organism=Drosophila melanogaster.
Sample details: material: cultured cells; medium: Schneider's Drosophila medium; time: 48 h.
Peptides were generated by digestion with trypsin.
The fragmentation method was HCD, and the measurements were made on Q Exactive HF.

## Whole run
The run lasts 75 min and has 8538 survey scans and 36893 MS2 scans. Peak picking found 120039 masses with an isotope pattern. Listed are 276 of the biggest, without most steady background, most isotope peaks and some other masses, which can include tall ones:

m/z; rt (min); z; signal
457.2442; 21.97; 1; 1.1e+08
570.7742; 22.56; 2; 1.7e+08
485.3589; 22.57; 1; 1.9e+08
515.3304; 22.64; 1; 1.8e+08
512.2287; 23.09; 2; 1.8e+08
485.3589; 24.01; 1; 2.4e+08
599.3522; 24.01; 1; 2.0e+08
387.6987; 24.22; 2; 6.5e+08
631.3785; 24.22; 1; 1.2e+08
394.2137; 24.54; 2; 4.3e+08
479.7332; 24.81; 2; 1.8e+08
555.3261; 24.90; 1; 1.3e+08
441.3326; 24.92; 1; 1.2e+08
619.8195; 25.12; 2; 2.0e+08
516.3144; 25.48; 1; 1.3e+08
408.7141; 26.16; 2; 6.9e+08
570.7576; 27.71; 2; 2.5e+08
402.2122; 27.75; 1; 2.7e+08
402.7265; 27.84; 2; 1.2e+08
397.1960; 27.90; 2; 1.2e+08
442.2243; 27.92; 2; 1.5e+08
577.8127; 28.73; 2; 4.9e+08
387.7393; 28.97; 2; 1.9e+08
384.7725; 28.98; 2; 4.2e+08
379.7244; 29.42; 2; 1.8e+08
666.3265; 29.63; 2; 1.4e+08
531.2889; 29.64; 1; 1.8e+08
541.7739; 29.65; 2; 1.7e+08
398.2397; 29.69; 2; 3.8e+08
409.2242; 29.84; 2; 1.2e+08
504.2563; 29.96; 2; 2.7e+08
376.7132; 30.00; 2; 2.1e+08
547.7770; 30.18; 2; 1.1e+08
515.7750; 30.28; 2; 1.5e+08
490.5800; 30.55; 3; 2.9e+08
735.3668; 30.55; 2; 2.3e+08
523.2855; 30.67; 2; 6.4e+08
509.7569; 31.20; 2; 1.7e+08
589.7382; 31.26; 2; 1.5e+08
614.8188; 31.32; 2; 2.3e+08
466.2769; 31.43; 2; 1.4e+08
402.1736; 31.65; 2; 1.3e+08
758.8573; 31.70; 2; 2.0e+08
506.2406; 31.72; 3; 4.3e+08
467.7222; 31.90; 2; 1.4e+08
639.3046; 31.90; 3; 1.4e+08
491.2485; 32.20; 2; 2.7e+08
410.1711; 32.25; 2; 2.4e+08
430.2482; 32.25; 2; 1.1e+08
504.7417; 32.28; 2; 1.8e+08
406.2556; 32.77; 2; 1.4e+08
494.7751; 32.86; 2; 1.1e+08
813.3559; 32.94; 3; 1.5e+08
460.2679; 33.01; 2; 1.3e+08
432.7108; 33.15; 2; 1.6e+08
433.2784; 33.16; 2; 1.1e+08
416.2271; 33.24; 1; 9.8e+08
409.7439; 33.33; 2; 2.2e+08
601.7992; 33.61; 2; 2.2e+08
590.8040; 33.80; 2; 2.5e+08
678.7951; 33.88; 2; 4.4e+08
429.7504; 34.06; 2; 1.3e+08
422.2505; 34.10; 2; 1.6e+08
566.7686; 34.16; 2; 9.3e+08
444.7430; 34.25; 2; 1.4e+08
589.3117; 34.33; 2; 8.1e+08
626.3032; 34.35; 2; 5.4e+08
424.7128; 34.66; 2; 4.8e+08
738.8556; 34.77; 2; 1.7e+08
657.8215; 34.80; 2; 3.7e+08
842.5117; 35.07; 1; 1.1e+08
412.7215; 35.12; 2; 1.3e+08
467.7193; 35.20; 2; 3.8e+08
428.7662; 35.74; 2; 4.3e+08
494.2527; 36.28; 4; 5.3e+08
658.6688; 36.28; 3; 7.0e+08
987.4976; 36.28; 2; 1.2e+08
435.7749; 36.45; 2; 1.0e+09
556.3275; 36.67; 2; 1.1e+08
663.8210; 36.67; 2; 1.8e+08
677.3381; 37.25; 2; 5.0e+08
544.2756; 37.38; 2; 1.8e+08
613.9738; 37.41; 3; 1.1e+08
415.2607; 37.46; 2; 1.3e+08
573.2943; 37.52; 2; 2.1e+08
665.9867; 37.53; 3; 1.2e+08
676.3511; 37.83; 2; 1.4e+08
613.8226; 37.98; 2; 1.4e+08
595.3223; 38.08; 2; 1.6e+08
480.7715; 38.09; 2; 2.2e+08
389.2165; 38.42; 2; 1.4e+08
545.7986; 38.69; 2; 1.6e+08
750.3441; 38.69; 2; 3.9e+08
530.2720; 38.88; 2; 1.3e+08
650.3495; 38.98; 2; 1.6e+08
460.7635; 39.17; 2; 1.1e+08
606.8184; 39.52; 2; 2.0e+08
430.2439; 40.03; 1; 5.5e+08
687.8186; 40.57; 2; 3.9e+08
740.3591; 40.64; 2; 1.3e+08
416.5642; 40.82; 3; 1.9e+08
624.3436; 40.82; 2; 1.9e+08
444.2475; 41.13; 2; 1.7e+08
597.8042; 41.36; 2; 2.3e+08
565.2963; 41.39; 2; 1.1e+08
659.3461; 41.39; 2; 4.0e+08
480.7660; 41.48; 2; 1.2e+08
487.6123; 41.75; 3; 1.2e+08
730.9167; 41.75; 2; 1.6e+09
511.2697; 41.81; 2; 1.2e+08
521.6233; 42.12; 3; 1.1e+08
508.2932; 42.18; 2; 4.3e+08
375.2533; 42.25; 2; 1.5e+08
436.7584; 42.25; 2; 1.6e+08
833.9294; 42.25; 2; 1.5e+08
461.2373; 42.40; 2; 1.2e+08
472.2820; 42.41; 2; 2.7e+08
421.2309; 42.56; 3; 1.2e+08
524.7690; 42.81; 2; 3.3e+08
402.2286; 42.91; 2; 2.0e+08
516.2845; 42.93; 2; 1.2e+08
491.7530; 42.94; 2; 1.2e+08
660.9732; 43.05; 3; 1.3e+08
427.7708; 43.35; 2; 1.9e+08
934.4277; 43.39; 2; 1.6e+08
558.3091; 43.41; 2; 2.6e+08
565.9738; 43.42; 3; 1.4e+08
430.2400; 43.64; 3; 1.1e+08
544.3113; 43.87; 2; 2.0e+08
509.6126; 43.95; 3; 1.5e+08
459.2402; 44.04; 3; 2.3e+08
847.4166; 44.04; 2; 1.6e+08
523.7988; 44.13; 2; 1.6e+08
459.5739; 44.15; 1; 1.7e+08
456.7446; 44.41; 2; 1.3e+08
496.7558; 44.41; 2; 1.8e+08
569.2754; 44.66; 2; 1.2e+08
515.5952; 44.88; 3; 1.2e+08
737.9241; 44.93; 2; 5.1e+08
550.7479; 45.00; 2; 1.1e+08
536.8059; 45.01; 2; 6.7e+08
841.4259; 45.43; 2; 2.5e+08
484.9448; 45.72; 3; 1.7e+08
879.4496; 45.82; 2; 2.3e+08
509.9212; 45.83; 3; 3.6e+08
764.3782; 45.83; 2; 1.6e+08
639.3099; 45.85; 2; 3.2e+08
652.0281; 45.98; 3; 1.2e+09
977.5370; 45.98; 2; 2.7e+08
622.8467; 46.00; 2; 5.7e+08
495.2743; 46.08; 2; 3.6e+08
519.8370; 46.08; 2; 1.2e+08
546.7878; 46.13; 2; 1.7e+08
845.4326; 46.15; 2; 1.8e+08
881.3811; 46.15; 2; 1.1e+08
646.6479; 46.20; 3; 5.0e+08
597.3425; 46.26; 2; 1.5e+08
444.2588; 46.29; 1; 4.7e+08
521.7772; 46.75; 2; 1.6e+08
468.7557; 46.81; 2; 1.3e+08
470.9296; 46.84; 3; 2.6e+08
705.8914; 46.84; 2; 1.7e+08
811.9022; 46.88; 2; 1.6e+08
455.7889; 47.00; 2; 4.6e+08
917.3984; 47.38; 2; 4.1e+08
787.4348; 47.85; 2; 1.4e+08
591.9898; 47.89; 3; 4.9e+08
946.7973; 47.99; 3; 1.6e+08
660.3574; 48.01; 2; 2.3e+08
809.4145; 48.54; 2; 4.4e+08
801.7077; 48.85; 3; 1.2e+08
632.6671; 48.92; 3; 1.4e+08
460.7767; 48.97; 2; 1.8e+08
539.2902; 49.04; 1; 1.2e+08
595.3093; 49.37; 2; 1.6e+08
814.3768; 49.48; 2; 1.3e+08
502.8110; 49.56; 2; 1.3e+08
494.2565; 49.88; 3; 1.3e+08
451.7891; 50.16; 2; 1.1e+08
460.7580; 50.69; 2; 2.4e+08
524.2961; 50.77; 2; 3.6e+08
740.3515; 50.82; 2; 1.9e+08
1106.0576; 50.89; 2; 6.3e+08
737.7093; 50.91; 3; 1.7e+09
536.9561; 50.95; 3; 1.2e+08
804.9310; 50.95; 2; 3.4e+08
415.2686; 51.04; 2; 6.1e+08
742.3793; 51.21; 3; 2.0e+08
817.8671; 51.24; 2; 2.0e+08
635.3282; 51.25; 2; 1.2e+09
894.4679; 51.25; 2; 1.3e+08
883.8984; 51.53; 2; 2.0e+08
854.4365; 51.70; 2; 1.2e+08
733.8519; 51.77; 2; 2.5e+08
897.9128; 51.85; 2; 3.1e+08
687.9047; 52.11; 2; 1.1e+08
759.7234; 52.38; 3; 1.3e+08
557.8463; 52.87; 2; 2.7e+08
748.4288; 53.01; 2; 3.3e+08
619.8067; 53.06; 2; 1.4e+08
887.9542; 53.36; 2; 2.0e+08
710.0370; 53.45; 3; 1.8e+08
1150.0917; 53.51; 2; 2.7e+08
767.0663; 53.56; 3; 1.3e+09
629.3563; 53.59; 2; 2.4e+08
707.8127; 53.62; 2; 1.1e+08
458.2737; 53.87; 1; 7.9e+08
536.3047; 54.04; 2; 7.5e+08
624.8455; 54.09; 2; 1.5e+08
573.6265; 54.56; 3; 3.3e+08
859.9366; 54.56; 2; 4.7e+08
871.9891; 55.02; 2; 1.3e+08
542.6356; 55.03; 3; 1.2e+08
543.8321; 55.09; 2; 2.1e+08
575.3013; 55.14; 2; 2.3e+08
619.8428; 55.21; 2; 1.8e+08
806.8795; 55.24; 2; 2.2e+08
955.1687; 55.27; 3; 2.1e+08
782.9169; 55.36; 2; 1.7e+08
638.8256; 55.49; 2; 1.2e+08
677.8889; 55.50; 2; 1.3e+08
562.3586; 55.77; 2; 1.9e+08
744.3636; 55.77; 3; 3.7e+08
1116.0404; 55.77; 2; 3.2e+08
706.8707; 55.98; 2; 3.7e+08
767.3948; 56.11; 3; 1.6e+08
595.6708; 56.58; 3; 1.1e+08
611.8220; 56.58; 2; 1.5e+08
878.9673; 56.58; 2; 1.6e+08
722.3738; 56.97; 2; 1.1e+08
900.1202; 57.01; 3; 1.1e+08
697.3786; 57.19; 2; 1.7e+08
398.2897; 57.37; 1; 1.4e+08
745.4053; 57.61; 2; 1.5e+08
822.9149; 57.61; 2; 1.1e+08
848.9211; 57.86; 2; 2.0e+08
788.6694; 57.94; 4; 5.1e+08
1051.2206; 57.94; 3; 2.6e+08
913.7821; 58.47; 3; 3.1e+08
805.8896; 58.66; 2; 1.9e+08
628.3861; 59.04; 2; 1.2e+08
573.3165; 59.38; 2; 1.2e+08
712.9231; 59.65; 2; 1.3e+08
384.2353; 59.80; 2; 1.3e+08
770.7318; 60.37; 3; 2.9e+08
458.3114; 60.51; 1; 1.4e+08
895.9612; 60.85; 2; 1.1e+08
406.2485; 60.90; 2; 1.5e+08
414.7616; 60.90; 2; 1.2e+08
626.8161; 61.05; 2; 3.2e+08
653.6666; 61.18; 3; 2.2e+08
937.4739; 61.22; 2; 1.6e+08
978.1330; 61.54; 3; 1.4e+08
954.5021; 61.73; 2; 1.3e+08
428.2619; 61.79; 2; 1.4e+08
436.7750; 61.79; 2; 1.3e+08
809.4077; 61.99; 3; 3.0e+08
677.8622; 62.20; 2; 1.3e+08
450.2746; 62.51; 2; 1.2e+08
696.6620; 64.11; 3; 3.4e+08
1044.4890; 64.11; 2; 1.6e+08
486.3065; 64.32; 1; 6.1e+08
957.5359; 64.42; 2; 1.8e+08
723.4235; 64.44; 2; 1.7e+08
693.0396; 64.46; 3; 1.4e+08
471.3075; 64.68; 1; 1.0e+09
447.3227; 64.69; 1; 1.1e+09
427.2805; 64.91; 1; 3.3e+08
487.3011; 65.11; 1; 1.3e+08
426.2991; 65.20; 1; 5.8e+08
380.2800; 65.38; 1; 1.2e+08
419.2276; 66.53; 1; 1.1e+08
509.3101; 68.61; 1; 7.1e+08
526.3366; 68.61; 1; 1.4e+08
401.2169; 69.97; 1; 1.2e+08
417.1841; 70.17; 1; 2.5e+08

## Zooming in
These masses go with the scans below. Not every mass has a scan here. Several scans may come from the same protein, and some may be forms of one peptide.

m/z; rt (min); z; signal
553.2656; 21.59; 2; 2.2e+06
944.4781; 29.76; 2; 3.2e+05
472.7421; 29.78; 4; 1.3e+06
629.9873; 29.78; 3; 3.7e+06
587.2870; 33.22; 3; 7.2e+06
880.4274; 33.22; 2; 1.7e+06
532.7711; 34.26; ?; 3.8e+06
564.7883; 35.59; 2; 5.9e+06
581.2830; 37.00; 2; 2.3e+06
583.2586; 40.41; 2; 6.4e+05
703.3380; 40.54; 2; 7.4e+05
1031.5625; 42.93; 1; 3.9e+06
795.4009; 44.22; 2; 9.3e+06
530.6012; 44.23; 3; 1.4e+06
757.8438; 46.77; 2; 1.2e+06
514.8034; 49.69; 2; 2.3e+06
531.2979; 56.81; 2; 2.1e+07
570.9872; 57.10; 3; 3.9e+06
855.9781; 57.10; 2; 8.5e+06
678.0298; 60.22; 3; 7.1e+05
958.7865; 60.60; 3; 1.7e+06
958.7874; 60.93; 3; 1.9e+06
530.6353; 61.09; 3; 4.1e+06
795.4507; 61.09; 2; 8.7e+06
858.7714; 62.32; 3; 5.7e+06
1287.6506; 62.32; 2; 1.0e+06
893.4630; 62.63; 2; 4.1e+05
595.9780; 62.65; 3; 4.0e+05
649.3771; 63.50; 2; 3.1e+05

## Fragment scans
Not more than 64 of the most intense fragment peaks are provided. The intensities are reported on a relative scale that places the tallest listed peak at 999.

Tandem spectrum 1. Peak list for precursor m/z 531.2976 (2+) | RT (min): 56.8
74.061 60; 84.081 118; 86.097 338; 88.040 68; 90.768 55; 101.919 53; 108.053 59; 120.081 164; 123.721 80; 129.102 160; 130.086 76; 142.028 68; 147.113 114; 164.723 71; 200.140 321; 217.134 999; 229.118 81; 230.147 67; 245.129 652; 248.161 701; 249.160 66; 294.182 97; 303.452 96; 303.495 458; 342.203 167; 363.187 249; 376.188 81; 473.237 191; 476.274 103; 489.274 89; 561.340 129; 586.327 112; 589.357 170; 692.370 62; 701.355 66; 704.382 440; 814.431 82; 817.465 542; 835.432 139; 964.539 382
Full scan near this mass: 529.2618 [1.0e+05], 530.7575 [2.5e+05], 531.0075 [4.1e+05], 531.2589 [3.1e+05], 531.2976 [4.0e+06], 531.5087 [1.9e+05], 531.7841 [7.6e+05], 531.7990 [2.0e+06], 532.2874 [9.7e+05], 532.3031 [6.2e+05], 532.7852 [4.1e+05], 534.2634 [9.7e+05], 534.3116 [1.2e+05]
What each peak is:
- 147.11: y1
- 248.16: y2
- 363.19: y3
- 476.27: y4
- 589.36: y5
- 704.38: y6
- 817.47: y7
- 964.54: y8
- 245.13: b2
- 473.24: b4
- 586.33: b5
- 814.43: b7
- 129.10: y1-18
- 130.09: y1-17
- 230.15: y2-18
- 217.13: a2
- 229.12: int(ID)
- 342.20: int(IDL)
- 376.19: int(FID)
- 489.27: int(FIDL)
- 74.06: Imm-T
- 84.08: Imm-K-17
- 86.10: Imm-L/I
- 88.04: Imm-D
- 120.08: Imm-F
Suggested sequence: PFIDLLDTK (prob. 0.99)
Protein: Importin subunit alpha (Pen, P52295)

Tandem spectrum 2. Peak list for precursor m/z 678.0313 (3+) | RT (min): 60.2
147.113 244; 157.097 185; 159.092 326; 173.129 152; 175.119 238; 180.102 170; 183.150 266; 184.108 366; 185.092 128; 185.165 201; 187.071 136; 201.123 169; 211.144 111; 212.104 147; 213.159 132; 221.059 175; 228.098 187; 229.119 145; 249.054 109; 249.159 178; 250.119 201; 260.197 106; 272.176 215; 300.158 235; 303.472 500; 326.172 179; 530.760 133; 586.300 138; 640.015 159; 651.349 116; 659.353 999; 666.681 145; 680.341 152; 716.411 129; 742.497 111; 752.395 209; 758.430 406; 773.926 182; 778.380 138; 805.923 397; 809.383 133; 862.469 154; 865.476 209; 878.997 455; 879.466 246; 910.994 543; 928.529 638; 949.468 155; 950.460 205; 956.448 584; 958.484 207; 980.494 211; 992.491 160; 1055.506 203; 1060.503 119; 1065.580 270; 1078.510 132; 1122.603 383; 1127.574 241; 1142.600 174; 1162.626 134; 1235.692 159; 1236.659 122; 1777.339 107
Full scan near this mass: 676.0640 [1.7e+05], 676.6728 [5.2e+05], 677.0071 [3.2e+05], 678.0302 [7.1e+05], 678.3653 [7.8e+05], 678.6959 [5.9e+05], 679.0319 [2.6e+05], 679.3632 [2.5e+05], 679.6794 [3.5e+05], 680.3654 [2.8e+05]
What each peak is:
- 175.12: y1
- 659.35: y5
- 758.43: y6
- 928.53: y8
- 1065.58: y9
- 1122.60: y10
- 1235.69: y11
- 805.92: y14(2+)
- 862.47: y15(2+)
- 910.99: y16(2+)
- 640.02: y17(3+)
- 212.10: b2
- 773.93: y14-64(2+)
- 879.00: y16-64(2+)
- 949.47: b9-18
- 950.46: b9-17
- 184.11: a2
- 326.17: int(PID)
Suggested sequence: NPPIDLM[+15.9949]IGHGIVPIC[+58.0055]IR (prob. 0.90)
Protein: Importin subunit alpha (Pen, P52295)

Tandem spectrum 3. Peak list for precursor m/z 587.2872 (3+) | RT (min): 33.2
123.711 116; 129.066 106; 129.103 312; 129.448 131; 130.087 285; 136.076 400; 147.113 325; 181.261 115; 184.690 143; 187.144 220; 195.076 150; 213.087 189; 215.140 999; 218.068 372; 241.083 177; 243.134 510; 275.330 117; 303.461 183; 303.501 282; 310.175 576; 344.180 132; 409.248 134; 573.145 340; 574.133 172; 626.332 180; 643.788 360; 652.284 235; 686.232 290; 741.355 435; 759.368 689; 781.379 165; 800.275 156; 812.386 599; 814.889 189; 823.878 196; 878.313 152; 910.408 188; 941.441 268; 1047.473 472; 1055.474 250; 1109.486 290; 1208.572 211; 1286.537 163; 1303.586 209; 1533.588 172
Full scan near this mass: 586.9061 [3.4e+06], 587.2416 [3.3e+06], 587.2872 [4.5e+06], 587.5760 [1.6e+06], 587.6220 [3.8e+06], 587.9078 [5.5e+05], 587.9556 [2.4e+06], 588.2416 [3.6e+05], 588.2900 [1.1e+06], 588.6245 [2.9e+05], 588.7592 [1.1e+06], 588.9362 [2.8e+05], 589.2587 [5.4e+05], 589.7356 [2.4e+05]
What each peak is:
- 147.11: y1
- 310.18: y2
- 409.25: y3
- 781.38: y6
- 910.41: y7
- 1047.47: y8
- 1303.59: y10
- 759.37: y12(2+)
- 823.88: y13(2+)
- 243.13: b2
- 344.18: b3
- 129.10: y1-18
- 130.09: y1-17
- 643.79: y10-17(2+)
- 814.89: y13-18(2+)
- 215.14: a2
- 136.08: Imm-Y
Suggested sequence: LETLQQHENEEVYK (prob. 0.99)
Protein: Importin subunit alpha (Pen, P52295)

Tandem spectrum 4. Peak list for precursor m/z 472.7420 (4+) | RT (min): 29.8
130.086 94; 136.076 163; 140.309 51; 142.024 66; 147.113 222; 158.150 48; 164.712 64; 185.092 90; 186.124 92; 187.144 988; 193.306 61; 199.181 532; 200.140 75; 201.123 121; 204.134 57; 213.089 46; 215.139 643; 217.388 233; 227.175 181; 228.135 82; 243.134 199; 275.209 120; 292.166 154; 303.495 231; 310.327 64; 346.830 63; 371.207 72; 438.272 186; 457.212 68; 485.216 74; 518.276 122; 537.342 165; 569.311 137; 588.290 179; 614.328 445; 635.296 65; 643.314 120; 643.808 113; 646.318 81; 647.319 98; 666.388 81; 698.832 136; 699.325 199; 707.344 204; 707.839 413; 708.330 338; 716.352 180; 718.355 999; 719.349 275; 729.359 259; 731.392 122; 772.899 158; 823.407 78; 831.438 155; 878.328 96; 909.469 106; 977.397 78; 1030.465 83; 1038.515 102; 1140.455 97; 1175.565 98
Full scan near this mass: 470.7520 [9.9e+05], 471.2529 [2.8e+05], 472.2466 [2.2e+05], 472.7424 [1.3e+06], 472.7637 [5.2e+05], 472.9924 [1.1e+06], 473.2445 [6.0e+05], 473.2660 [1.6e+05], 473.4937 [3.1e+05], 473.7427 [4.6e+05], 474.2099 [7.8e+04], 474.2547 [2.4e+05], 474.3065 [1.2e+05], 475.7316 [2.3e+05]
Compared with scan 3, the neutral mass is about 128.10 Da heavier. Shared peaks include that scan's b2 and y1. Shifted by that mass: scan 3's y2 to 438.27 (y3 here), y3 to 537.34 (y4 here), y6 to 909.47 (y7 here), y7 to 1038.52 (y8 here), y8 to 1175.57 (y9 here).
What each peak is:
- 147.11: y1
- 275.21: y2
- 438.27: y3
- 537.34: y4
- 666.39: y5
- 909.47: y7
- 1038.52: y8
- 1175.57: y9
- 588.29: y9(2+)
- 716.35: y11(2+)
- 772.90: y12(2+)
- 823.41: y13(2+)
- 243.13: b2
- 130.09: y1-17
- 643.31: y10-18(2+)
- 643.81: y10-17(2+)
- 707.34: y11-18(2+)
- 707.84: y11-17(2+)
- 215.14: a2
- 136.08: Imm-Y
Suggested sequence: LETLQQHENEEVYKK (prob. 0.99)
Protein: Importin subunit alpha (Pen, P52295)
Probable co-eluting peptide: LIAEFHSK, charge 2, m/z 472.76; its peaks: b2 227.18, y3 371.21, y4 518.28, y5 647.32, y6 718.36, y7 831.44

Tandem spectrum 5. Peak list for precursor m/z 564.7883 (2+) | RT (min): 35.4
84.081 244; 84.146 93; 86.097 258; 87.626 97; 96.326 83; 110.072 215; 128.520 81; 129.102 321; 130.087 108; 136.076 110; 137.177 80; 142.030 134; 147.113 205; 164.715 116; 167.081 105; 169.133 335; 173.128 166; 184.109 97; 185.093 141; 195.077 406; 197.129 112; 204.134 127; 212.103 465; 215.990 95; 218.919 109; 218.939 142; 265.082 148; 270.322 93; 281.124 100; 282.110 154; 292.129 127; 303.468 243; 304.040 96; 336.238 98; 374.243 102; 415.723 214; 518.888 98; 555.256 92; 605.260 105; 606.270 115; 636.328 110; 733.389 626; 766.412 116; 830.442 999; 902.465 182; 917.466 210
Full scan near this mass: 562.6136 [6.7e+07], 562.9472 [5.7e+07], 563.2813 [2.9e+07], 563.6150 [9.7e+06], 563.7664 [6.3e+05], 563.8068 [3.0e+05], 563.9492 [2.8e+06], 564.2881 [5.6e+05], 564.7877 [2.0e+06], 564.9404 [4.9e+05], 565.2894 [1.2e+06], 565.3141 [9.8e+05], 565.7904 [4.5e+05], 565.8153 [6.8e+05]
What each peak is:
- 147.11: y1
- 374.24: y3
- 636.33: y5
- 733.39: y6
- 830.44: y7
- 415.72: y7(2+)
- 917.47: y8
- 212.10: b2
- 129.10: y1-18
- 130.09: y1-17
- 195.08: b2-17
- 281.12: b3-18
- 282.11: b3-17
- 184.11: a2
- 167.08: int(PS-18)
- 185.09: int(PS)
- 84.08: Imm-K-17
Suggested sequence: NPSPPFDQVK (prob. 0.99)
Protein: Importin subunit alpha (Pen, P52295)

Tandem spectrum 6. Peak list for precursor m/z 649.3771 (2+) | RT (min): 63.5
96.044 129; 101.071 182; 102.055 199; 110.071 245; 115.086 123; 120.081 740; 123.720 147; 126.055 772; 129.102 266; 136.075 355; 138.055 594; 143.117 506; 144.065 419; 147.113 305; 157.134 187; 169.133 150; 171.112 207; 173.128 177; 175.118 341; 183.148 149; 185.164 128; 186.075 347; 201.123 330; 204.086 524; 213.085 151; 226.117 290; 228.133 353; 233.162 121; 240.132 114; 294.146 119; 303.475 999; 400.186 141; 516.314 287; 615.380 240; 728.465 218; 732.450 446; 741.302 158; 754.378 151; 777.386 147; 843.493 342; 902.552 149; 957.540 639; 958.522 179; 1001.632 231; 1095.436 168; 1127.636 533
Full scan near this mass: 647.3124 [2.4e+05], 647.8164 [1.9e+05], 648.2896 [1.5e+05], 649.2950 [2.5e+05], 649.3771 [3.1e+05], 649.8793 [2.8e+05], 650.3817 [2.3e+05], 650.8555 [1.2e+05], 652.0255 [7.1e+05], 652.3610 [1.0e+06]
What each peak is:
- 175.12: y1
- 516.31: y4
- 615.38: y5
- 728.47: y6
- 843.49: y7
- 957.54: y8
- 1127.64: y10
- 171.11: b2
- 228.13: b3
- 143.12: a2
Suggested sequence: AVGLNDLVDILR (prob. 0.99)
Protein: LD31322p (Dmel\CG12301, Q9VUR2)

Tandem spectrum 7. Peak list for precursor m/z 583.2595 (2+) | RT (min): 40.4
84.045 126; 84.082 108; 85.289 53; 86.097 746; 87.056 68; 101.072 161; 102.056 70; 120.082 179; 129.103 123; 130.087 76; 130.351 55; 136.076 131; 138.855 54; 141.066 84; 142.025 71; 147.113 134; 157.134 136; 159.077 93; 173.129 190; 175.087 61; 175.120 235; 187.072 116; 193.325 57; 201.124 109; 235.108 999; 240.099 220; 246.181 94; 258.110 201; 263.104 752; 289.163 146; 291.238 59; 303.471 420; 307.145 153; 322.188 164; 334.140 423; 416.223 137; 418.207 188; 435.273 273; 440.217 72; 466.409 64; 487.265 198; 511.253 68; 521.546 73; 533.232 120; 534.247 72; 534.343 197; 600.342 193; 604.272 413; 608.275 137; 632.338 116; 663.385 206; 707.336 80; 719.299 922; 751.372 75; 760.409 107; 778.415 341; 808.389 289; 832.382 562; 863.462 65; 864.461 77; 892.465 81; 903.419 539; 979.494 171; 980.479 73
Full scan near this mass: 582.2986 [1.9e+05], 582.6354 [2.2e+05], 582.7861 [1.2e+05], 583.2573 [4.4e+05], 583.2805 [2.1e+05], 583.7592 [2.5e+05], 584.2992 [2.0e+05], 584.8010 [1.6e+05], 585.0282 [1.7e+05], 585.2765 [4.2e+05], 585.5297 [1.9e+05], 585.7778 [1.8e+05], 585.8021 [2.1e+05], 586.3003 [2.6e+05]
What each peak is:
- 175.12: y1
- 289.16: y2
- 418.21: y3
- 533.23: y4
- 604.27: y5
- 719.30: y6
- 832.38: y7
- 903.42: y8
- 263.10: b2
- 334.14: b3
- 235.11: a2
- 159.08: int(DA-28)
- 187.07: int(DA)
- 84.05: Imm-E-18
- 86.10: Imm-L/I
- 87.06: Imm-N
- 102.06: Imm-E
- 120.08: Imm-F
Suggested sequence: DFALDADENR (prob. 0.99)
Protein: Not1, isoform H (Not1, A0A0B4LEZ3)

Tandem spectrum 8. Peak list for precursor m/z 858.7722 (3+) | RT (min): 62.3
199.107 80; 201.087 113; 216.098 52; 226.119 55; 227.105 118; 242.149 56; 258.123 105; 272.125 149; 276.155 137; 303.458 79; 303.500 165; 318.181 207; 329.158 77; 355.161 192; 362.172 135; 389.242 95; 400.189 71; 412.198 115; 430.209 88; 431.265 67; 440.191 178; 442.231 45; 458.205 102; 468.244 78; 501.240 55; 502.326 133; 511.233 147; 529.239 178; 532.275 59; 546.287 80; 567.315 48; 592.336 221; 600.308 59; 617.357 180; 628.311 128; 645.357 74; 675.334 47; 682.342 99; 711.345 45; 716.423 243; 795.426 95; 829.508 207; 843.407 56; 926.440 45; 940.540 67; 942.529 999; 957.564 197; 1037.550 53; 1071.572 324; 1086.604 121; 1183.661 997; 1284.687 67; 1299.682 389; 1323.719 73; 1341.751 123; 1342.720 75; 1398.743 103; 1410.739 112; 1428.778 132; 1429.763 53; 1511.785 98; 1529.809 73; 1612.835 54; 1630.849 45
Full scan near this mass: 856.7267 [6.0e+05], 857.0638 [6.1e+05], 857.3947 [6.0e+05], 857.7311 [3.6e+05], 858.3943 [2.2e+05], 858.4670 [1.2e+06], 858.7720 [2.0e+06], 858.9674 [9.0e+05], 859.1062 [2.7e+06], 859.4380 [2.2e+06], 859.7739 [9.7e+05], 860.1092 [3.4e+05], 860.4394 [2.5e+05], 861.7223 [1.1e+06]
What each peak is:
- 276.16: y2
- 389.24: y3
- 502.33: y4
- 617.36: y5
- 716.42: y6
- 829.51: y7
- 957.56: y8
- 1086.60: y9
- 1183.66: y10
- 592.34: y10(2+)
- 1284.69: y11
- 1341.75: y12
- 1428.78: y13
- 1529.81: y14
- 1630.85: y15
- 201.09: b2
- 272.13: b3
- 458.21: b4
- 529.24: b5
- 628.31: b6
- 843.41: b8
- 940.54: y8-17
- 1323.72: y12-18
- 1410.74: y13-18
- 1511.79: y14-18
- 1612.84: y15-18
- 440.19: b4-18
- 511.23: b5-18
- 711.35: b7-18
- 926.44: b9-18
- 430.21: a4
- 199.11: int(TP)
- 216.10: int(TN)
- 227.11: int(PE)
- 242.15: int(QI)
- 258.12: int(AW)
- 355.16: int(PEQ)
- 468.24: int(PEQI)
- 567.32: int(PEQIV)
- 682.34: int(PEQIVD)
Suggested sequence: EAAWAVTNTTTSGTPEQIVDLIEK (prob. 0.99)
Protein: Importin subunit alpha (Pen, P52295)

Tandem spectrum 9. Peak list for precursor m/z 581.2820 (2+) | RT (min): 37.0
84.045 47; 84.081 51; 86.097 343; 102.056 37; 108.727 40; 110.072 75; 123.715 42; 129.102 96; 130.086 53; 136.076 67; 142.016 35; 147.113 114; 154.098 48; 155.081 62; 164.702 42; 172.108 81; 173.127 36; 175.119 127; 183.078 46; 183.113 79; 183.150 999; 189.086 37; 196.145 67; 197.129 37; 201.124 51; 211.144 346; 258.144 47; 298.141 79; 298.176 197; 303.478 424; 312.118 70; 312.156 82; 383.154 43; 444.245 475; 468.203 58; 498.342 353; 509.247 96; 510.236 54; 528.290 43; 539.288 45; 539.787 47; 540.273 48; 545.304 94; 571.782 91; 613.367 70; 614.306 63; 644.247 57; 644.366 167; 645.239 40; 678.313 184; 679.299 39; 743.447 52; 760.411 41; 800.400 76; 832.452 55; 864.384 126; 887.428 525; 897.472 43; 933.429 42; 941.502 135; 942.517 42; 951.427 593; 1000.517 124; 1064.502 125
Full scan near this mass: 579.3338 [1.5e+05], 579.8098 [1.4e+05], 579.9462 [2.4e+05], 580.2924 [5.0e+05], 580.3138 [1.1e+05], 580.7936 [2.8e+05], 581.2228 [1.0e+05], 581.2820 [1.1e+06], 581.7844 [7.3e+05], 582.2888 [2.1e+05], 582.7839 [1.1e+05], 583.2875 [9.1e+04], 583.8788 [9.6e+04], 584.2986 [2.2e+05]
What each peak is:
- 147.11: y1
- 444.25: y4
- 678.31: y6
- 864.38: y7
- 951.43: y8
- 1064.50: y9
- 211.14: b2
- 298.18: b3
- 129.10: y1-18
- 130.09: y1-17
- 258.14: y2-18
- 887.43: y8-64
- 183.15: a2
- 173.13: int(LS-28)
- 183.11: int(LS-18)
- 201.12: int(LS)
- 298.14: int(PAE)
- 84.05: Imm-E-18
- 84.08: Imm-K-17
- 86.10: Imm-L/I
- 102.06: Imm-E
Suggested sequence: PLSWSM[Oxidation]PAEK (prob. 0.99)
Protein: Mesencephalic astrocyte-derived neurotrophic factor homolog (Manf, Q9XZ63)

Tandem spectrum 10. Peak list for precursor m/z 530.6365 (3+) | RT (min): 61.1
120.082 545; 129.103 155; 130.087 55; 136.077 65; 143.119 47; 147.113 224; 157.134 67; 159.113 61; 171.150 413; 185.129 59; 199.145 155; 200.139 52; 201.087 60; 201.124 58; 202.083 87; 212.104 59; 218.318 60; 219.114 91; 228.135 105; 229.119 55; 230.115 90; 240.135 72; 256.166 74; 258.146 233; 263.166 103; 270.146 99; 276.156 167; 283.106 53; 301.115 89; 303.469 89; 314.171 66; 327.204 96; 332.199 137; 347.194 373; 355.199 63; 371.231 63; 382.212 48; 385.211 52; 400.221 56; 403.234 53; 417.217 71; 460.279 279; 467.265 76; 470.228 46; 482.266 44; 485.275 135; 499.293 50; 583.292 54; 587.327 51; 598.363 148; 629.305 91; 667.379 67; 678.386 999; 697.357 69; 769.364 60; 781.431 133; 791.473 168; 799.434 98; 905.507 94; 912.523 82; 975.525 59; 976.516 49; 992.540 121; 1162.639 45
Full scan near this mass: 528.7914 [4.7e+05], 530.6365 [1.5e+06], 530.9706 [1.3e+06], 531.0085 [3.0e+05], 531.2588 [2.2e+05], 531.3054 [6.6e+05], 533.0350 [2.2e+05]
What each peak is:
- 147.11: y1
- 276.16: y2
- 347.19: y3
- 460.28: y4
- 678.39: y6
- 791.47: y7
- 905.51: y8
- 992.54: y9
- 1162.64: y11
- 199.15: b2
- 327.20: b3
- 485.28: b5
- 598.36: b6
- 799.43: b8
- 912.52: b9
- 129.10: y1-18
- 130.09: y1-17
- 258.15: y2-18
- 975.53: y9-17
- 467.27: b5-18
- 667.38: b7-18
- 781.43: b8-18
- 171.15: a2
- 157.13: int(AL-28)
- 185.13: int(AL)
- 200.14: int(VQ-28)
- 201.09: int(AE)
- 201.12: int(LS)
- 202.08: int(SN)
- 212.10: int(QT-18)
- 219.11: int(FA)
- 228.14: int(VQ)
- 230.12: int(QT)
- 256.17: int(ALA)
- 314.17: int(LAE)
- 332.20: int(LFA)
- 385.21: int(ALAE)
- 400.22: int(QTGL)
- 403.23: int(FALA)
- 120.08: Imm-F
Suggested sequence: VVQTGLSNLFALAEK (prob. 0.99)
Protein: Importin subunit alpha (Pen, P52295)

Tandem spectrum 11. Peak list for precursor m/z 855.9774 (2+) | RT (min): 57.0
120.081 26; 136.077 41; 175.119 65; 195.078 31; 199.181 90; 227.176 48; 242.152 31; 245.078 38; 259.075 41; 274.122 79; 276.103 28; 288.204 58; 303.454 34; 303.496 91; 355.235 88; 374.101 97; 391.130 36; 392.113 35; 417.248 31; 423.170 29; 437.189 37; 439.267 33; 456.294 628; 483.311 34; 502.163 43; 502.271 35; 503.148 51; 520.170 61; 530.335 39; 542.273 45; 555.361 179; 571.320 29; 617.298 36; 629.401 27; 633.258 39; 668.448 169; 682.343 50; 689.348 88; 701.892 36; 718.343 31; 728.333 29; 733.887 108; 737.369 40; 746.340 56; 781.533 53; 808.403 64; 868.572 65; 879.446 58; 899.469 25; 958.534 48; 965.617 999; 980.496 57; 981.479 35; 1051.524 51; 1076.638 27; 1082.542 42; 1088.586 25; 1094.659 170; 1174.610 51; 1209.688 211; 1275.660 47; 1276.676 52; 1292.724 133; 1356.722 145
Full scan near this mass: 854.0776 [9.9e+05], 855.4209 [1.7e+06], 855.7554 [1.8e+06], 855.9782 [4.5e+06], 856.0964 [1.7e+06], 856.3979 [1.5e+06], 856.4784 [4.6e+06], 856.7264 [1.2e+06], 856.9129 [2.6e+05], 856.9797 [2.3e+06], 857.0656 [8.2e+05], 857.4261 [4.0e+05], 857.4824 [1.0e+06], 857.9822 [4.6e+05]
What each peak is:
- 175.12: y1
- 288.20: y2
- 456.29: y4
- 555.36: y5
- 668.45: y6
- 781.53: y7
- 868.57: y8
- 965.62: y9
- 483.31: y9(2+)
- 1094.66: y10
- 1209.69: y11
- 1356.72: y12
- 227.18: b2
- 355.24: b3
- 502.27: b4
- 617.30: b5
- 746.34: b6
- 439.27: y4-17
- 1292.72: y12-64
- 733.89: y13-18(2+)
- 682.34: b6-64
- 728.33: b6-18
- 199.18: a2
- 718.34: a6
- 242.15: int(LQ)
- 245.08: int(DE)
- 276.10: int(QM[Oxidation])
- 374.10: int(M[Oxidation]DE-18)
- 391.13: int(QM[Oxidation]D)
- 392.11: int(M[Oxidation]DE)
- 520.17: int(QM[Oxidation]DE)
Suggested sequence: LLQM[Oxidation]DEPSIIVPALR (prob. 0.99)
Protein: Importin subunit alpha (Pen, P52295)

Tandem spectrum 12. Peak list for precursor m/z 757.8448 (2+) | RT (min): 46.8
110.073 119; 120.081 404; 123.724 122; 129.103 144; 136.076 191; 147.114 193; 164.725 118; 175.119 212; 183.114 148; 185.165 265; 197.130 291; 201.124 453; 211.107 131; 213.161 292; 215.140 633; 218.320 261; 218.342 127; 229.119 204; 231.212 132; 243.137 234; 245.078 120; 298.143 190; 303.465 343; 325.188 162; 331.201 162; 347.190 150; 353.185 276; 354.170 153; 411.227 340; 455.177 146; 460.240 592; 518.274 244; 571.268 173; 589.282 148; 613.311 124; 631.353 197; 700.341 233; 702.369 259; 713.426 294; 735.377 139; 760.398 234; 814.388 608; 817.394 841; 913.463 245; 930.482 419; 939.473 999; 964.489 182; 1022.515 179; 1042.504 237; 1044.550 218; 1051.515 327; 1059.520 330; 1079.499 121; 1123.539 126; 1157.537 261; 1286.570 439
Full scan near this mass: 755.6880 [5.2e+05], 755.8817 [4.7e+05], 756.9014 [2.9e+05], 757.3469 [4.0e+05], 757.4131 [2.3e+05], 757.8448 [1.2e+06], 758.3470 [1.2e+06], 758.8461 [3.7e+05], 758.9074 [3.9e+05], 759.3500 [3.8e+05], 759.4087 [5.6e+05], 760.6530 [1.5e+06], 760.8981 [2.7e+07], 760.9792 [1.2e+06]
What each peak is:
- 175.12: y1
- 613.31: y4
- 700.34: y5
- 814.39: y6
- 913.46: y7
- 1042.50: y8
- 1157.54: y9
- 1286.57: y10
- 229.12: b2
- 211.11: b2-18
- 455.18: b4-18
- 201.12: a2
- 120.08: Imm-F
- 136.08: Imm-Y
Suggested sequence: EVEDEVNSYFQR (prob. 0.99)
Protein: Not1, isoform H (Not1, A0A0B4LEZ3)

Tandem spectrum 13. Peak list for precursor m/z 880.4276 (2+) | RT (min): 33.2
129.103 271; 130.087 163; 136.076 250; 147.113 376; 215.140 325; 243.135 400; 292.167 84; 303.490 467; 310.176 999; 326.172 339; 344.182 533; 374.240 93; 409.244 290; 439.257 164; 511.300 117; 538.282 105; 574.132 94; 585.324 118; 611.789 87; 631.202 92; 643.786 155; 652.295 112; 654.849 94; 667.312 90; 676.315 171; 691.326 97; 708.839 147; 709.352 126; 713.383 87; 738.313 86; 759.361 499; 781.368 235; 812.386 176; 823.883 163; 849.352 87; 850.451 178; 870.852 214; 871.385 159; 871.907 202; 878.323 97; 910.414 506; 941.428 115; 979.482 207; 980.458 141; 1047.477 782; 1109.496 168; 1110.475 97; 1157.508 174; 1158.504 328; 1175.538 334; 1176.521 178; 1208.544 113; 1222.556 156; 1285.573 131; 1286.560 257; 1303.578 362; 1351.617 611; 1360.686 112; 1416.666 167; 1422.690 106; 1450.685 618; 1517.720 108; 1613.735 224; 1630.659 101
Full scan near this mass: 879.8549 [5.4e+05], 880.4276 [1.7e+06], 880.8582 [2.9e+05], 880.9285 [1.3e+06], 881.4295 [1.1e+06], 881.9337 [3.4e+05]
Same neutral mass as scan 3, at another charge and at about the same time. Shared peaks include scan 3's y2, y3, y6, y7, y8, y10, y12(2+) and y13(2+).
What each peak is:
- 147.11: y1
- 310.18: y2
- 409.24: y3
- 538.28: y4
- 781.37: y6
- 910.41: y7
- 1047.48: y8
- 1175.54: y9
- 1303.58: y10
- 652.30: y10(2+)
- 1416.67: y11
- 708.84: y11(2+)
- 1517.72: y12
- 759.36: y12(2+)
- 823.88: y13(2+)
- 243.14: b2
- 344.18: b3
- 585.32: b5
- 713.38: b6
- 850.45: b7
- 979.48: b8
- 1222.56: b10
- 611.79: b10(2+)
- 1351.62: b11
- 676.32: b11(2+)
- 1450.69: b12
- 1613.74: b13
- 129.10: y1-18
- 130.09: y1-17
- 292.17: y2-18
- 1157.51: y9-18
- 1158.50: y9-17
- 1285.57: y10-18
- 1286.56: y10-17
- 643.79: y10-17(2+)
- 326.17: b3-18
- 439.26: b4-18
- 667.31: b11-18(2+)
- 215.14: a2
- 1422.69: a12
- 871.91: prec-17(2+)
- 136.08: Imm-Y
Suggested sequence: LETLQQHENEEVYK (prob. 0.99)
Protein: Importin subunit alpha (Pen, P52295)

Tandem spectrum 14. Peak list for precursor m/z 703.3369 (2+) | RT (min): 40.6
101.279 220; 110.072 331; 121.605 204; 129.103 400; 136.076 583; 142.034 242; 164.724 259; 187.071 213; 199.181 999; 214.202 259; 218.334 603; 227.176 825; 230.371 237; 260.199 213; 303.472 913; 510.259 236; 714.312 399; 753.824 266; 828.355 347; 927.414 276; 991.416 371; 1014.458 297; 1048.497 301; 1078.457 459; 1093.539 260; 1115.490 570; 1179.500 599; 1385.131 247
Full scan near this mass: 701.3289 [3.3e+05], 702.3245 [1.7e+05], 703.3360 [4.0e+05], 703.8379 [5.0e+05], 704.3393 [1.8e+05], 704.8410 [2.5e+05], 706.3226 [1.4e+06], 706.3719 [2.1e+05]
What each peak is:
- 510.26: y4
- 714.31: y6
- 828.36: y7
- 991.42: y8
- 1078.46: y9
- 1179.50: y10
- 227.18: b2
- 129.10: y1-18
- 1014.46: y9-64
- 199.18: a2
- 136.08: Imm-Y
Suggested sequence: LLTSYNGM[Oxidation]EFSK (prob. 0.99)
Protein: mitogen-activated protein kinase kinase (Mkk4, Q7KPX5)

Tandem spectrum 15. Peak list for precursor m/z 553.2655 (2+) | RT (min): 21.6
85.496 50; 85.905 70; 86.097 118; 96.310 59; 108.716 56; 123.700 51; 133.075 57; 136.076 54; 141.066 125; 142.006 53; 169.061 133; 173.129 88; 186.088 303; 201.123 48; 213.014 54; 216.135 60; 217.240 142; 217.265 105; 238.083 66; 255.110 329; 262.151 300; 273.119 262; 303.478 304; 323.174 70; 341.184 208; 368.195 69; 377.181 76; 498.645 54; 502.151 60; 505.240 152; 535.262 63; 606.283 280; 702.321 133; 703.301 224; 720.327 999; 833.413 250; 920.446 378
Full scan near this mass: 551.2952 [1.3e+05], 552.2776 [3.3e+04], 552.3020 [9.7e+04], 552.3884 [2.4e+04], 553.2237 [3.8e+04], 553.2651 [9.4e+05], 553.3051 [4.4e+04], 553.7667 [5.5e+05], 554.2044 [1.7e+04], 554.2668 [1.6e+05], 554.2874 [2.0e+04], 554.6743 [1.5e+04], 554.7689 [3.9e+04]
What each peak is:
- 262.15: y2
- 377.18: y3
- 505.24: y4
- 606.28: y5
- 720.33: y6
- 833.41: y7
- 920.45: y8
- 186.09: b2
- 273.12: b3
- 702.32: y6-18
- 703.30: y6-17
- 169.06: b2-17
- 255.11: b3-18
- 368.20: b4-18
- 173.13: int(SI-28)
- 201.12: int(SI)
- 86.10: Imm-L/I
Suggested sequence: ANSINTQDSR (prob. 0.99)
Protein: Importin subunit alpha (Pen, P52295)

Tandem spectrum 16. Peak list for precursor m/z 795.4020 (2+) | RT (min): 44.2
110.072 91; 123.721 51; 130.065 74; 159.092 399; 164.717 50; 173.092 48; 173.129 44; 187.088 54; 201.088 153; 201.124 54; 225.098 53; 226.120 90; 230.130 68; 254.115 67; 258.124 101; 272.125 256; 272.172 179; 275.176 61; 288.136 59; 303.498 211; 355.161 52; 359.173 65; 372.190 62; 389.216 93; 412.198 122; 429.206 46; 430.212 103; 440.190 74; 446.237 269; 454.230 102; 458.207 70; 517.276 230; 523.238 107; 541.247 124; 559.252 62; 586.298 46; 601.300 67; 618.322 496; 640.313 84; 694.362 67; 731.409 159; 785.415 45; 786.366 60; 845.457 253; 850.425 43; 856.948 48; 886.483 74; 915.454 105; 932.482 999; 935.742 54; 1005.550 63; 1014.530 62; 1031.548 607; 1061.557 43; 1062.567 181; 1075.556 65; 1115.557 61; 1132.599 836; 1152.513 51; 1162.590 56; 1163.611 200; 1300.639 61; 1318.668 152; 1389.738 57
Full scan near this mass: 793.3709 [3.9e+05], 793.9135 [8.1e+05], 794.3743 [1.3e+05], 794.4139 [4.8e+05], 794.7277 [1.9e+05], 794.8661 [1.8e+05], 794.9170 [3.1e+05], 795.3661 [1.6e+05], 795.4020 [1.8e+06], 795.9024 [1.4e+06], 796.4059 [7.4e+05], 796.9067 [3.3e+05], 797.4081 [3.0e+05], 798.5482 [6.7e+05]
What each peak is:
- 275.18: y2
- 389.22: y3
- 446.24: y4
- 517.28: y5
- 618.32: y6
- 731.41: y7
- 845.46: y8
- 932.48: y9
- 1031.55: y10
- 1132.60: y11
- 1318.67: y12
- 201.09: b2
- 272.13: b3
- 458.21: b4
- 559.25: b5
- 372.19: y3-17
- 429.21: y4-17
- 601.30: y6-17
- 915.45: y9-17
- 1014.53: y10-17
- 254.12: b3-18
- 440.19: b4-18
- 541.25: b5-18
- 640.31: b6-18
- 173.09: a2
- 430.21: a4
- 173.13: int(TV-28)
- 201.12: int(TV)
- 230.13: int(AW-28)
- 258.12: int(AW)
- 288.14: int(WT)
- 359.17: int(AWT)
- 159.09: Imm-W
Suggested sequence: EAAWTVSNITAGNQK (prob. 0.99)
Protein: Importin subunit alpha (Pen, P52295)

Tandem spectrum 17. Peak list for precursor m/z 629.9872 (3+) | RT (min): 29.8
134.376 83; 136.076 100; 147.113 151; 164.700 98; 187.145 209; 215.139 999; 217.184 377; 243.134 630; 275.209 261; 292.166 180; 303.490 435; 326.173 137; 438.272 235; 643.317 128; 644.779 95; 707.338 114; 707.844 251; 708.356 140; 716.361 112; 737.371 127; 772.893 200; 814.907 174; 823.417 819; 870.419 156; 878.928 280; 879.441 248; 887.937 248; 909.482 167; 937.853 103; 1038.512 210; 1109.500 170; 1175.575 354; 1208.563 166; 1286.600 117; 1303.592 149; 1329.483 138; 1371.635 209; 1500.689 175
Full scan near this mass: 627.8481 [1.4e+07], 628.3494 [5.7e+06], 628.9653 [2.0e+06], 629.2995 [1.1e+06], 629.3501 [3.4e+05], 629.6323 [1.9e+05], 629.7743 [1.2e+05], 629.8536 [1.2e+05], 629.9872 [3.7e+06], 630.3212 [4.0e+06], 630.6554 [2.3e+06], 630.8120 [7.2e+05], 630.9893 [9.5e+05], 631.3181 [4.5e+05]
The same neutral mass as scan 4, in a different charge state and at about the same time. The peaks in common include scan 4's b2, y1, y2, y3, y8, y9, y12(2+) and y13(2+).
What each peak is:
- 147.11: y1
- 275.21: y2
- 438.27: y3
- 1038.51: y8
- 1175.58: y9
- 772.89: y12(2+)
- 823.42: y13(2+)
- 887.94: y14(2+)
- 243.13: b2
- 1286.60: y10-17
- 643.32: y10-18(2+)
- 707.34: y11-18(2+)
- 814.91: y13-17(2+)
- 878.93: y14-18(2+)
- 326.17: b3-18
- 215.14: a2
- 292.17: int(YK)
- 136.08: Imm-Y
Suggested sequence: LETLQQHENEEVYKK (prob. 0.99)
Protein: Importin subunit alpha (Pen, P52295)

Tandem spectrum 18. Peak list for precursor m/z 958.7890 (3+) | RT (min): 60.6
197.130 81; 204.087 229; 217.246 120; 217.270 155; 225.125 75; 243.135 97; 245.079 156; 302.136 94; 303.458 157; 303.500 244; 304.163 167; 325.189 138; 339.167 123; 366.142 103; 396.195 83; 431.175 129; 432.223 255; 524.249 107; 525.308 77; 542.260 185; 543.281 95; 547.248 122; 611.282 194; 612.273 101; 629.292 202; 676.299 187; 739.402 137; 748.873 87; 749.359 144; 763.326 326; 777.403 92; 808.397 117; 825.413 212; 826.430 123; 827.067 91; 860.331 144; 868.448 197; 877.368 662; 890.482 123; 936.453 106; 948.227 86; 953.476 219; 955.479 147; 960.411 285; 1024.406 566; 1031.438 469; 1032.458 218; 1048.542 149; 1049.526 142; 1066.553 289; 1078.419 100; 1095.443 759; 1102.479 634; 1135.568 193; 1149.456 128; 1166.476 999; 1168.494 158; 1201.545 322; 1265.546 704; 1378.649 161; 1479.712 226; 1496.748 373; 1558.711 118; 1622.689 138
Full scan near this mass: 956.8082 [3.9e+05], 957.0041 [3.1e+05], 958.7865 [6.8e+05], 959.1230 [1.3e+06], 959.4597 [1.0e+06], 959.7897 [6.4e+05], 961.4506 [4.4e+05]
What each peak is:
- 304.16: y2
- 432.22: y3
- 547.25: y4
- 676.30: y5
- 763.33: y6
- 877.37: y7
- 1024.41: y8
- 1095.44: y9
- 1166.48: y10
- 1265.55: y11
- 1378.65: y12
- 1622.69: y14
- 243.14: b2
- 542.26: b5
- 629.29: b6
- 825.41: b8
- 953.48: b9
- 1066.55: b10
- 1496.75: b14
- 860.33: y7-17
- 960.41: y8-64
- 1031.44: y9-64
- 1078.42: y9-17
- 1102.48: y10-64
- 1149.46: y10-17
- 1201.55: y11-64
- 1558.71: y14-64
- 225.13: b2-18
- 339.17: b3-18
- 396.20: b4-18
- 524.25: b5-18
- 611.28: b6-18
- 612.27: b6-17
- 808.40: b8-17
- 936.45: b9-17
- 1048.54: b10-18
- 1049.53: b10-17
- 1135.57: b11-18
- 1479.71: b14-17
- 197.13: int(PV)
- 245.08: int(DE)
- 302.14: int(SVD)
- 325.19: int(PVQ)
- 525.31: int(PVQLS)
Suggested sequence: ELNGQSPVQLSVDEIVAAM[Oxidation]NSEDQER (prob. 0.99)
Protein: Importin subunit alpha (Pen, P52295)

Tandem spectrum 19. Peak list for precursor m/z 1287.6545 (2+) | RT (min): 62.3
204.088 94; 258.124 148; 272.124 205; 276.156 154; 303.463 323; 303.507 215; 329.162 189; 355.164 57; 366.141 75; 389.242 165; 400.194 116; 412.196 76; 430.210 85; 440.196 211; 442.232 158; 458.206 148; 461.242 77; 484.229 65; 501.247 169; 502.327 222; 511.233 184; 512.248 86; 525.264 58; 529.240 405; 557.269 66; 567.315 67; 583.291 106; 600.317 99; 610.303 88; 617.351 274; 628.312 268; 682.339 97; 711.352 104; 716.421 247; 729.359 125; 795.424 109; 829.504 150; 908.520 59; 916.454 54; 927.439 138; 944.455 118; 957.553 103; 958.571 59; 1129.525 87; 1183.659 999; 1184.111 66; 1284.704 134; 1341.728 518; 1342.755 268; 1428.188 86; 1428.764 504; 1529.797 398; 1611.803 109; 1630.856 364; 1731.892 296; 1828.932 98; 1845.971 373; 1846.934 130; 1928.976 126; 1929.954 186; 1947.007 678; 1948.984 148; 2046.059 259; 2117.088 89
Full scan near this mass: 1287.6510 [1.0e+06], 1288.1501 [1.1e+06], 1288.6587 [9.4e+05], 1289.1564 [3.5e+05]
Same neutral mass as scan 8, in a different charge state and at about the same time. Recurring here: that scan's y7, y8, y10, y11, y12, y13, y14 and y15.
What each peak is:
- 276.16: y2
- 389.24: y3
- 502.33: y4
- 617.35: y5
- 716.42: y6
- 829.50: y7
- 957.55: y8
- 1183.66: y10
- 1284.70: y11
- 1341.73: y12
- 1428.76: y13
- 1529.80: y14
- 1630.86: y15
- 1731.89: y16
- 1845.97: y17
- 1947.01: y18
- 2046.06: y19
- 2117.09: y20
- 272.12: b3
- 458.21: b4
- 529.24: b5
- 628.31: b6
- 729.36: b7
- 944.46: b9
- 600.32: y5-17
- 1828.93: y17-17
- 1928.98: y18-18
- 1929.95: y18-17
- 440.20: b4-18
- 511.23: b5-18
- 610.30: b6-18
- 711.35: b7-18
- 927.44: b9-17
- 1129.53: b11-17
- 430.21: a4
- 501.25: a5
- 916.45: a9
- 258.12: int(AW)
- 329.16: int(AAW)
- 355.16: int(PEQ)
- 567.32: int(PEQIV)
- 682.34: int(PEQIVD)
Suggested sequence: EAAWAVTNTTTSGTPEQIVDLIEK (prob. 0.99)
Protein: Importin subunit alpha (Pen, P52295)

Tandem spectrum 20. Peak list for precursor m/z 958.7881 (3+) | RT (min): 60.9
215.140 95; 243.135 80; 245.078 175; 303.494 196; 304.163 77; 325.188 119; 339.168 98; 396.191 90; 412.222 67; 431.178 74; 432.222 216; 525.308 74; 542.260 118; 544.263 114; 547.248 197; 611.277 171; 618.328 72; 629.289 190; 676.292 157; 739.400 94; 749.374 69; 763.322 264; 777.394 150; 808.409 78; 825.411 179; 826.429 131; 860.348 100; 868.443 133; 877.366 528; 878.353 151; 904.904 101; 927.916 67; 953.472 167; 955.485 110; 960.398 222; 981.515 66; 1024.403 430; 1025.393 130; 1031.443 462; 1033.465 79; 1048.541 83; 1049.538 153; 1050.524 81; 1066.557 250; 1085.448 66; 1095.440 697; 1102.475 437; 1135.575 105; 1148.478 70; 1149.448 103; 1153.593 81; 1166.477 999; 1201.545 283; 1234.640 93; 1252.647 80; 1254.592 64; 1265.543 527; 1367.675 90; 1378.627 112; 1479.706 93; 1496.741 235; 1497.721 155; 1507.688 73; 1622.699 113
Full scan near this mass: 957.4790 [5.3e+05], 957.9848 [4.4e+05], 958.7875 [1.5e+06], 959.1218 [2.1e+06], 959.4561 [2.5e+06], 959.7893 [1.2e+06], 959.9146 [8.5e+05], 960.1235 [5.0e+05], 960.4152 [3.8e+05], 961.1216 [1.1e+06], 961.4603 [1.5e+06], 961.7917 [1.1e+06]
The same precursor as scan 18 and at about the same time. The peaks in common include scan 18's y6, y7, y8, y9, y10, y11, y12 and y14.
What each peak is:
- 304.16: y2
- 432.22: y3
- 547.25: y4
- 676.29: y5
- 763.32: y6
- 877.37: y7
- 1024.40: y8
- 1095.44: y9
- 1166.48: y10
- 1265.54: y11
- 1378.63: y12
- 1507.69: y13
- 1622.70: y14
- 904.90: y16(2+)
- 243.14: b2
- 542.26: b5
- 629.29: b6
- 825.41: b8
- 953.47: b9
- 1066.56: b10
- 1153.59: b11
- 1252.65: b12
- 1367.68: b13
- 1496.74: b14
- 860.35: y7-17
- 960.40: y8-64
- 1031.44: y9-64
- 1102.48: y10-64
- 1148.48: y10-18
- 1149.45: y10-17
- 1201.55: y11-64
- 339.17: b3-18
- 396.19: b4-18
- 611.28: b6-18
- 1048.54: b10-18
- 1049.54: b10-17
- 1135.58: b11-18
- 1234.64: b12-18
- 1479.71: b14-17
- 215.14: a2
- 245.08: int(DE)
- 325.19: int(PVQ)
- 412.22: int(QSPV)
- 431.18: int(SVDE)
- 525.31: int(PVQLS)
Suggested sequence: ELNGQSPVQLSVDEIVAAM[Oxidation]NSEDQER (prob. 0.99)
Protein: Importin subunit alpha (Pen, P52295)

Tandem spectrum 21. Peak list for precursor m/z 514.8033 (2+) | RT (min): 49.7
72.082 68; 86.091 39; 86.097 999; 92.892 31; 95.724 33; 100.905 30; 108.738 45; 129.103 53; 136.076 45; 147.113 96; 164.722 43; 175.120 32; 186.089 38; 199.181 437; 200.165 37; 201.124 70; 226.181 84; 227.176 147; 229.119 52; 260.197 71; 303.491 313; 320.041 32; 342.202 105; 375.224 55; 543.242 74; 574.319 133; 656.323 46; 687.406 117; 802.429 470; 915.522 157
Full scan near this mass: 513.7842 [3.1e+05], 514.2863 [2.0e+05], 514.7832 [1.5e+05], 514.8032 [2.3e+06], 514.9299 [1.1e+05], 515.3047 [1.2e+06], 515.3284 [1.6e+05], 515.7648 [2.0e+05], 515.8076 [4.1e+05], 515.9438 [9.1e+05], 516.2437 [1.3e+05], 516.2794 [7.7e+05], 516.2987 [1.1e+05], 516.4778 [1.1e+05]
What each peak is:
- 147.11: y1
- 260.20: y2
- 375.22: y3
- 574.32: y5
- 687.41: y6
- 802.43: y7
- 915.52: y8
- 227.18: b2
- 342.20: b3
- 129.10: y1-18
- 199.18: a2
- 201.12: int(LD-28)
- 229.12: int(LD)
- 86.10: Imm-L/I
Suggested sequence: ILDLAQDLK (prob. 0.99)
Protein: Not1, isoform H (Not1, A0A0B4LEZ3)

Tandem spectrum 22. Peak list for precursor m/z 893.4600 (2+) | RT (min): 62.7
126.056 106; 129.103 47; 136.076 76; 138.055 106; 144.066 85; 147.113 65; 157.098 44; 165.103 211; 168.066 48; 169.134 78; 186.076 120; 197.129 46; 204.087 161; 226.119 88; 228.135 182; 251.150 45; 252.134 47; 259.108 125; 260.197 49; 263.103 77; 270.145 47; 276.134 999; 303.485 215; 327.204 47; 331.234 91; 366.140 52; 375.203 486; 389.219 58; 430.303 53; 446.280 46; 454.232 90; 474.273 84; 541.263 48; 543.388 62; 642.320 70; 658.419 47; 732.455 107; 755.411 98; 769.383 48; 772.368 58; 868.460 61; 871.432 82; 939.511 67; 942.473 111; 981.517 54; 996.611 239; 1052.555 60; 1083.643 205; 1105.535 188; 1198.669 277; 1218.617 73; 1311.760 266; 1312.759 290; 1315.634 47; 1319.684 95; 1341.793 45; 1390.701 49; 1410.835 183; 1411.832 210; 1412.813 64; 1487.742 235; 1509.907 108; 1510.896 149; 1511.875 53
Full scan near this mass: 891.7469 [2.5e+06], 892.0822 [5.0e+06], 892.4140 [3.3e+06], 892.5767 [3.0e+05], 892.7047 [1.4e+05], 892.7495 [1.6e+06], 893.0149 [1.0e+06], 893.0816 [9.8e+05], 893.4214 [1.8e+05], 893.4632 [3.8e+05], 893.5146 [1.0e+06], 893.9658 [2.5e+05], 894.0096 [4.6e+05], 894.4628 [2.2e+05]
What each peak is:
- 772.37: y6
- 871.43: y7
- 942.47: y8
- 1105.54: y9
- 1218.62: y10
- 1390.70: y12
- 1487.74: y13
- 157.10: b2
- 228.14: b3
- 129.10: a2
- 136.08: Imm-Y
Suggested sequence: VGAAPATLYAVYSEFAR (prob. 0.99)
Protein: Not1, isoform H (Not1, A0A0B4LEZ3)

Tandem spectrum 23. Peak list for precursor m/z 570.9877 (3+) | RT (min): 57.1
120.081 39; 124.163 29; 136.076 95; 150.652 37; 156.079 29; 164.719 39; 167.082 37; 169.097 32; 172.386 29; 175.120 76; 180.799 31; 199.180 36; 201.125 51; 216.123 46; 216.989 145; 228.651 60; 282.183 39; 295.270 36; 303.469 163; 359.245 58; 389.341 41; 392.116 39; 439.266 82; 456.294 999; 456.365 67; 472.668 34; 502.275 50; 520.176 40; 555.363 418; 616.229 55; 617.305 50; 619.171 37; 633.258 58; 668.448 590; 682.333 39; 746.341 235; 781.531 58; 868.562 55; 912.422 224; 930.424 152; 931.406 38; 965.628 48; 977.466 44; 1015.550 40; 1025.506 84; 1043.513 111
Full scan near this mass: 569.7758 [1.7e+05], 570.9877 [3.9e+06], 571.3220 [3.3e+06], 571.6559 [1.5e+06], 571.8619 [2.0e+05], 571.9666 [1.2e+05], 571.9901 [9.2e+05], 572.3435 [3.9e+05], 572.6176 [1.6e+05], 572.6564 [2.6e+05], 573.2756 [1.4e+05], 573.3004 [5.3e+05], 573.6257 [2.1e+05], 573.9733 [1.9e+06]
The same neutral mass as scan 11, at another charge and at about the same time. Recurring here: that scan's b6, y1, y4, y5, y6, y7, y8 and y9.
What each peak is:
- 175.12: y1
- 359.25: y3
- 456.29: y4
- 228.65: y4(2+)
- 555.36: y5
- 668.45: y6
- 781.53: y7
- 868.56: y8
- 965.63: y9
- 502.28: b4
- 617.31: b5
- 746.34: b6
- 930.42: b8
- 1043.51: b9
- 439.27: y4-17
- 912.42: b8-18
- 1025.51: b9-18
- 199.18: a2
- 169.10: int(PA)
- 201.13: int(SI)
- 282.18: int(PAL)
- 392.12: int(M[Oxidation]DE)
- 520.18: int(QM[Oxidation]DE)
Suggested sequence: LLQM[Oxidation]DEPSIIVPALR (prob. 0.99)
Protein: Importin subunit alpha (Pen, P52295)

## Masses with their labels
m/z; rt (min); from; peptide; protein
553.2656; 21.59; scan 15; ANSINTQDSR; Pen
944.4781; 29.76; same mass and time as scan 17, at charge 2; LETLQQHENEEVYKK; Pen
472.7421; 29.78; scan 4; LETLQQHENEEVYKK; Pen
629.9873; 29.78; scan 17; LETLQQHENEEVYKK; Pen
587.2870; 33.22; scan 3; LETLQQHENEEVYK; Pen
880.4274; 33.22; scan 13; LETLQQHENEEVYK; Pen
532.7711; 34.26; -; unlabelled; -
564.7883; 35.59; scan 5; NPSPPFDQVK; Pen
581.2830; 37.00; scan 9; PLSWSM[Oxidation]PAEK; Manf
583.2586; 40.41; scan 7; DFALDADENR; Not1
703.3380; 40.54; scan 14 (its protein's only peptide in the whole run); LLTSYNGM[Oxidation]EFSK; Mkk4 (rests on one peptide)
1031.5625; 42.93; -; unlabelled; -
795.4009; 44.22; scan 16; EAAWTVSNITAGNQK; Pen
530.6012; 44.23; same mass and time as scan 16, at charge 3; EAAWTVSNITAGNQK; Pen
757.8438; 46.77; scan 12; EVEDEVNSYFQR; Not1
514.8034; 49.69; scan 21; ILDLAQDLK; Not1
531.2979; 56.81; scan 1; PFIDLLDTK; Pen
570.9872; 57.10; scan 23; LLQM[Oxidation]DEPSIIVPALR; Pen
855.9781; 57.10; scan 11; LLQM[Oxidation]DEPSIIVPALR; Pen
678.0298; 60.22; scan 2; NPPIDLM[+15.9949]IGHGIVPIC[+58.0055]IR; Pen
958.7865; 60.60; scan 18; ELNGQSPVQLSVDEIVAAM[Oxidation]NSEDQER; Pen
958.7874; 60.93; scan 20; ELNGQSPVQLSVDEIVAAM[Oxidation]NSEDQER; Pen
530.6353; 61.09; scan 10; VVQTGLSNLFALAEK; Pen
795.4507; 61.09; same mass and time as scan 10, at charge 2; VVQTGLSNLFALAEK; Pen
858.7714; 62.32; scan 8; EAAWAVTNTTTSGTPEQIVDLIEK; Pen
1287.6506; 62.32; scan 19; EAAWAVTNTTTSGTPEQIVDLIEK; Pen
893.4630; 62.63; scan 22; VGAAPATLYAVYSEFAR; Not1
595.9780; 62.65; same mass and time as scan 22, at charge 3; VGAAPATLYAVYSEFAR; Not1
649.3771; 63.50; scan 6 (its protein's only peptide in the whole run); AVGLNDLVDILR; LD31322p (Q9VUR2) (rests on one peptide)

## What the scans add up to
- Scans 1, 2, 3, 4, 5, 8, 10, 11, 13, 15, 16, 17, 18, 19, 20 and 23: 11 peptides of Importin subunit alpha (Pen, P52295). These scans cover residues 15-24, 60-85, 102-119, 230-239, 290-304, 343-357, 385-408, 414-422, 429-443 and 463-477 of its 522 residues.
- Scans 7, 12, 21 and 22: 4 peptides of Not1, isoform H (Not1, A0A0B4LEZ3). These scans cover residues 640-648, 917-928, 1544-1553 and 1676-1692 of its 2511 residues.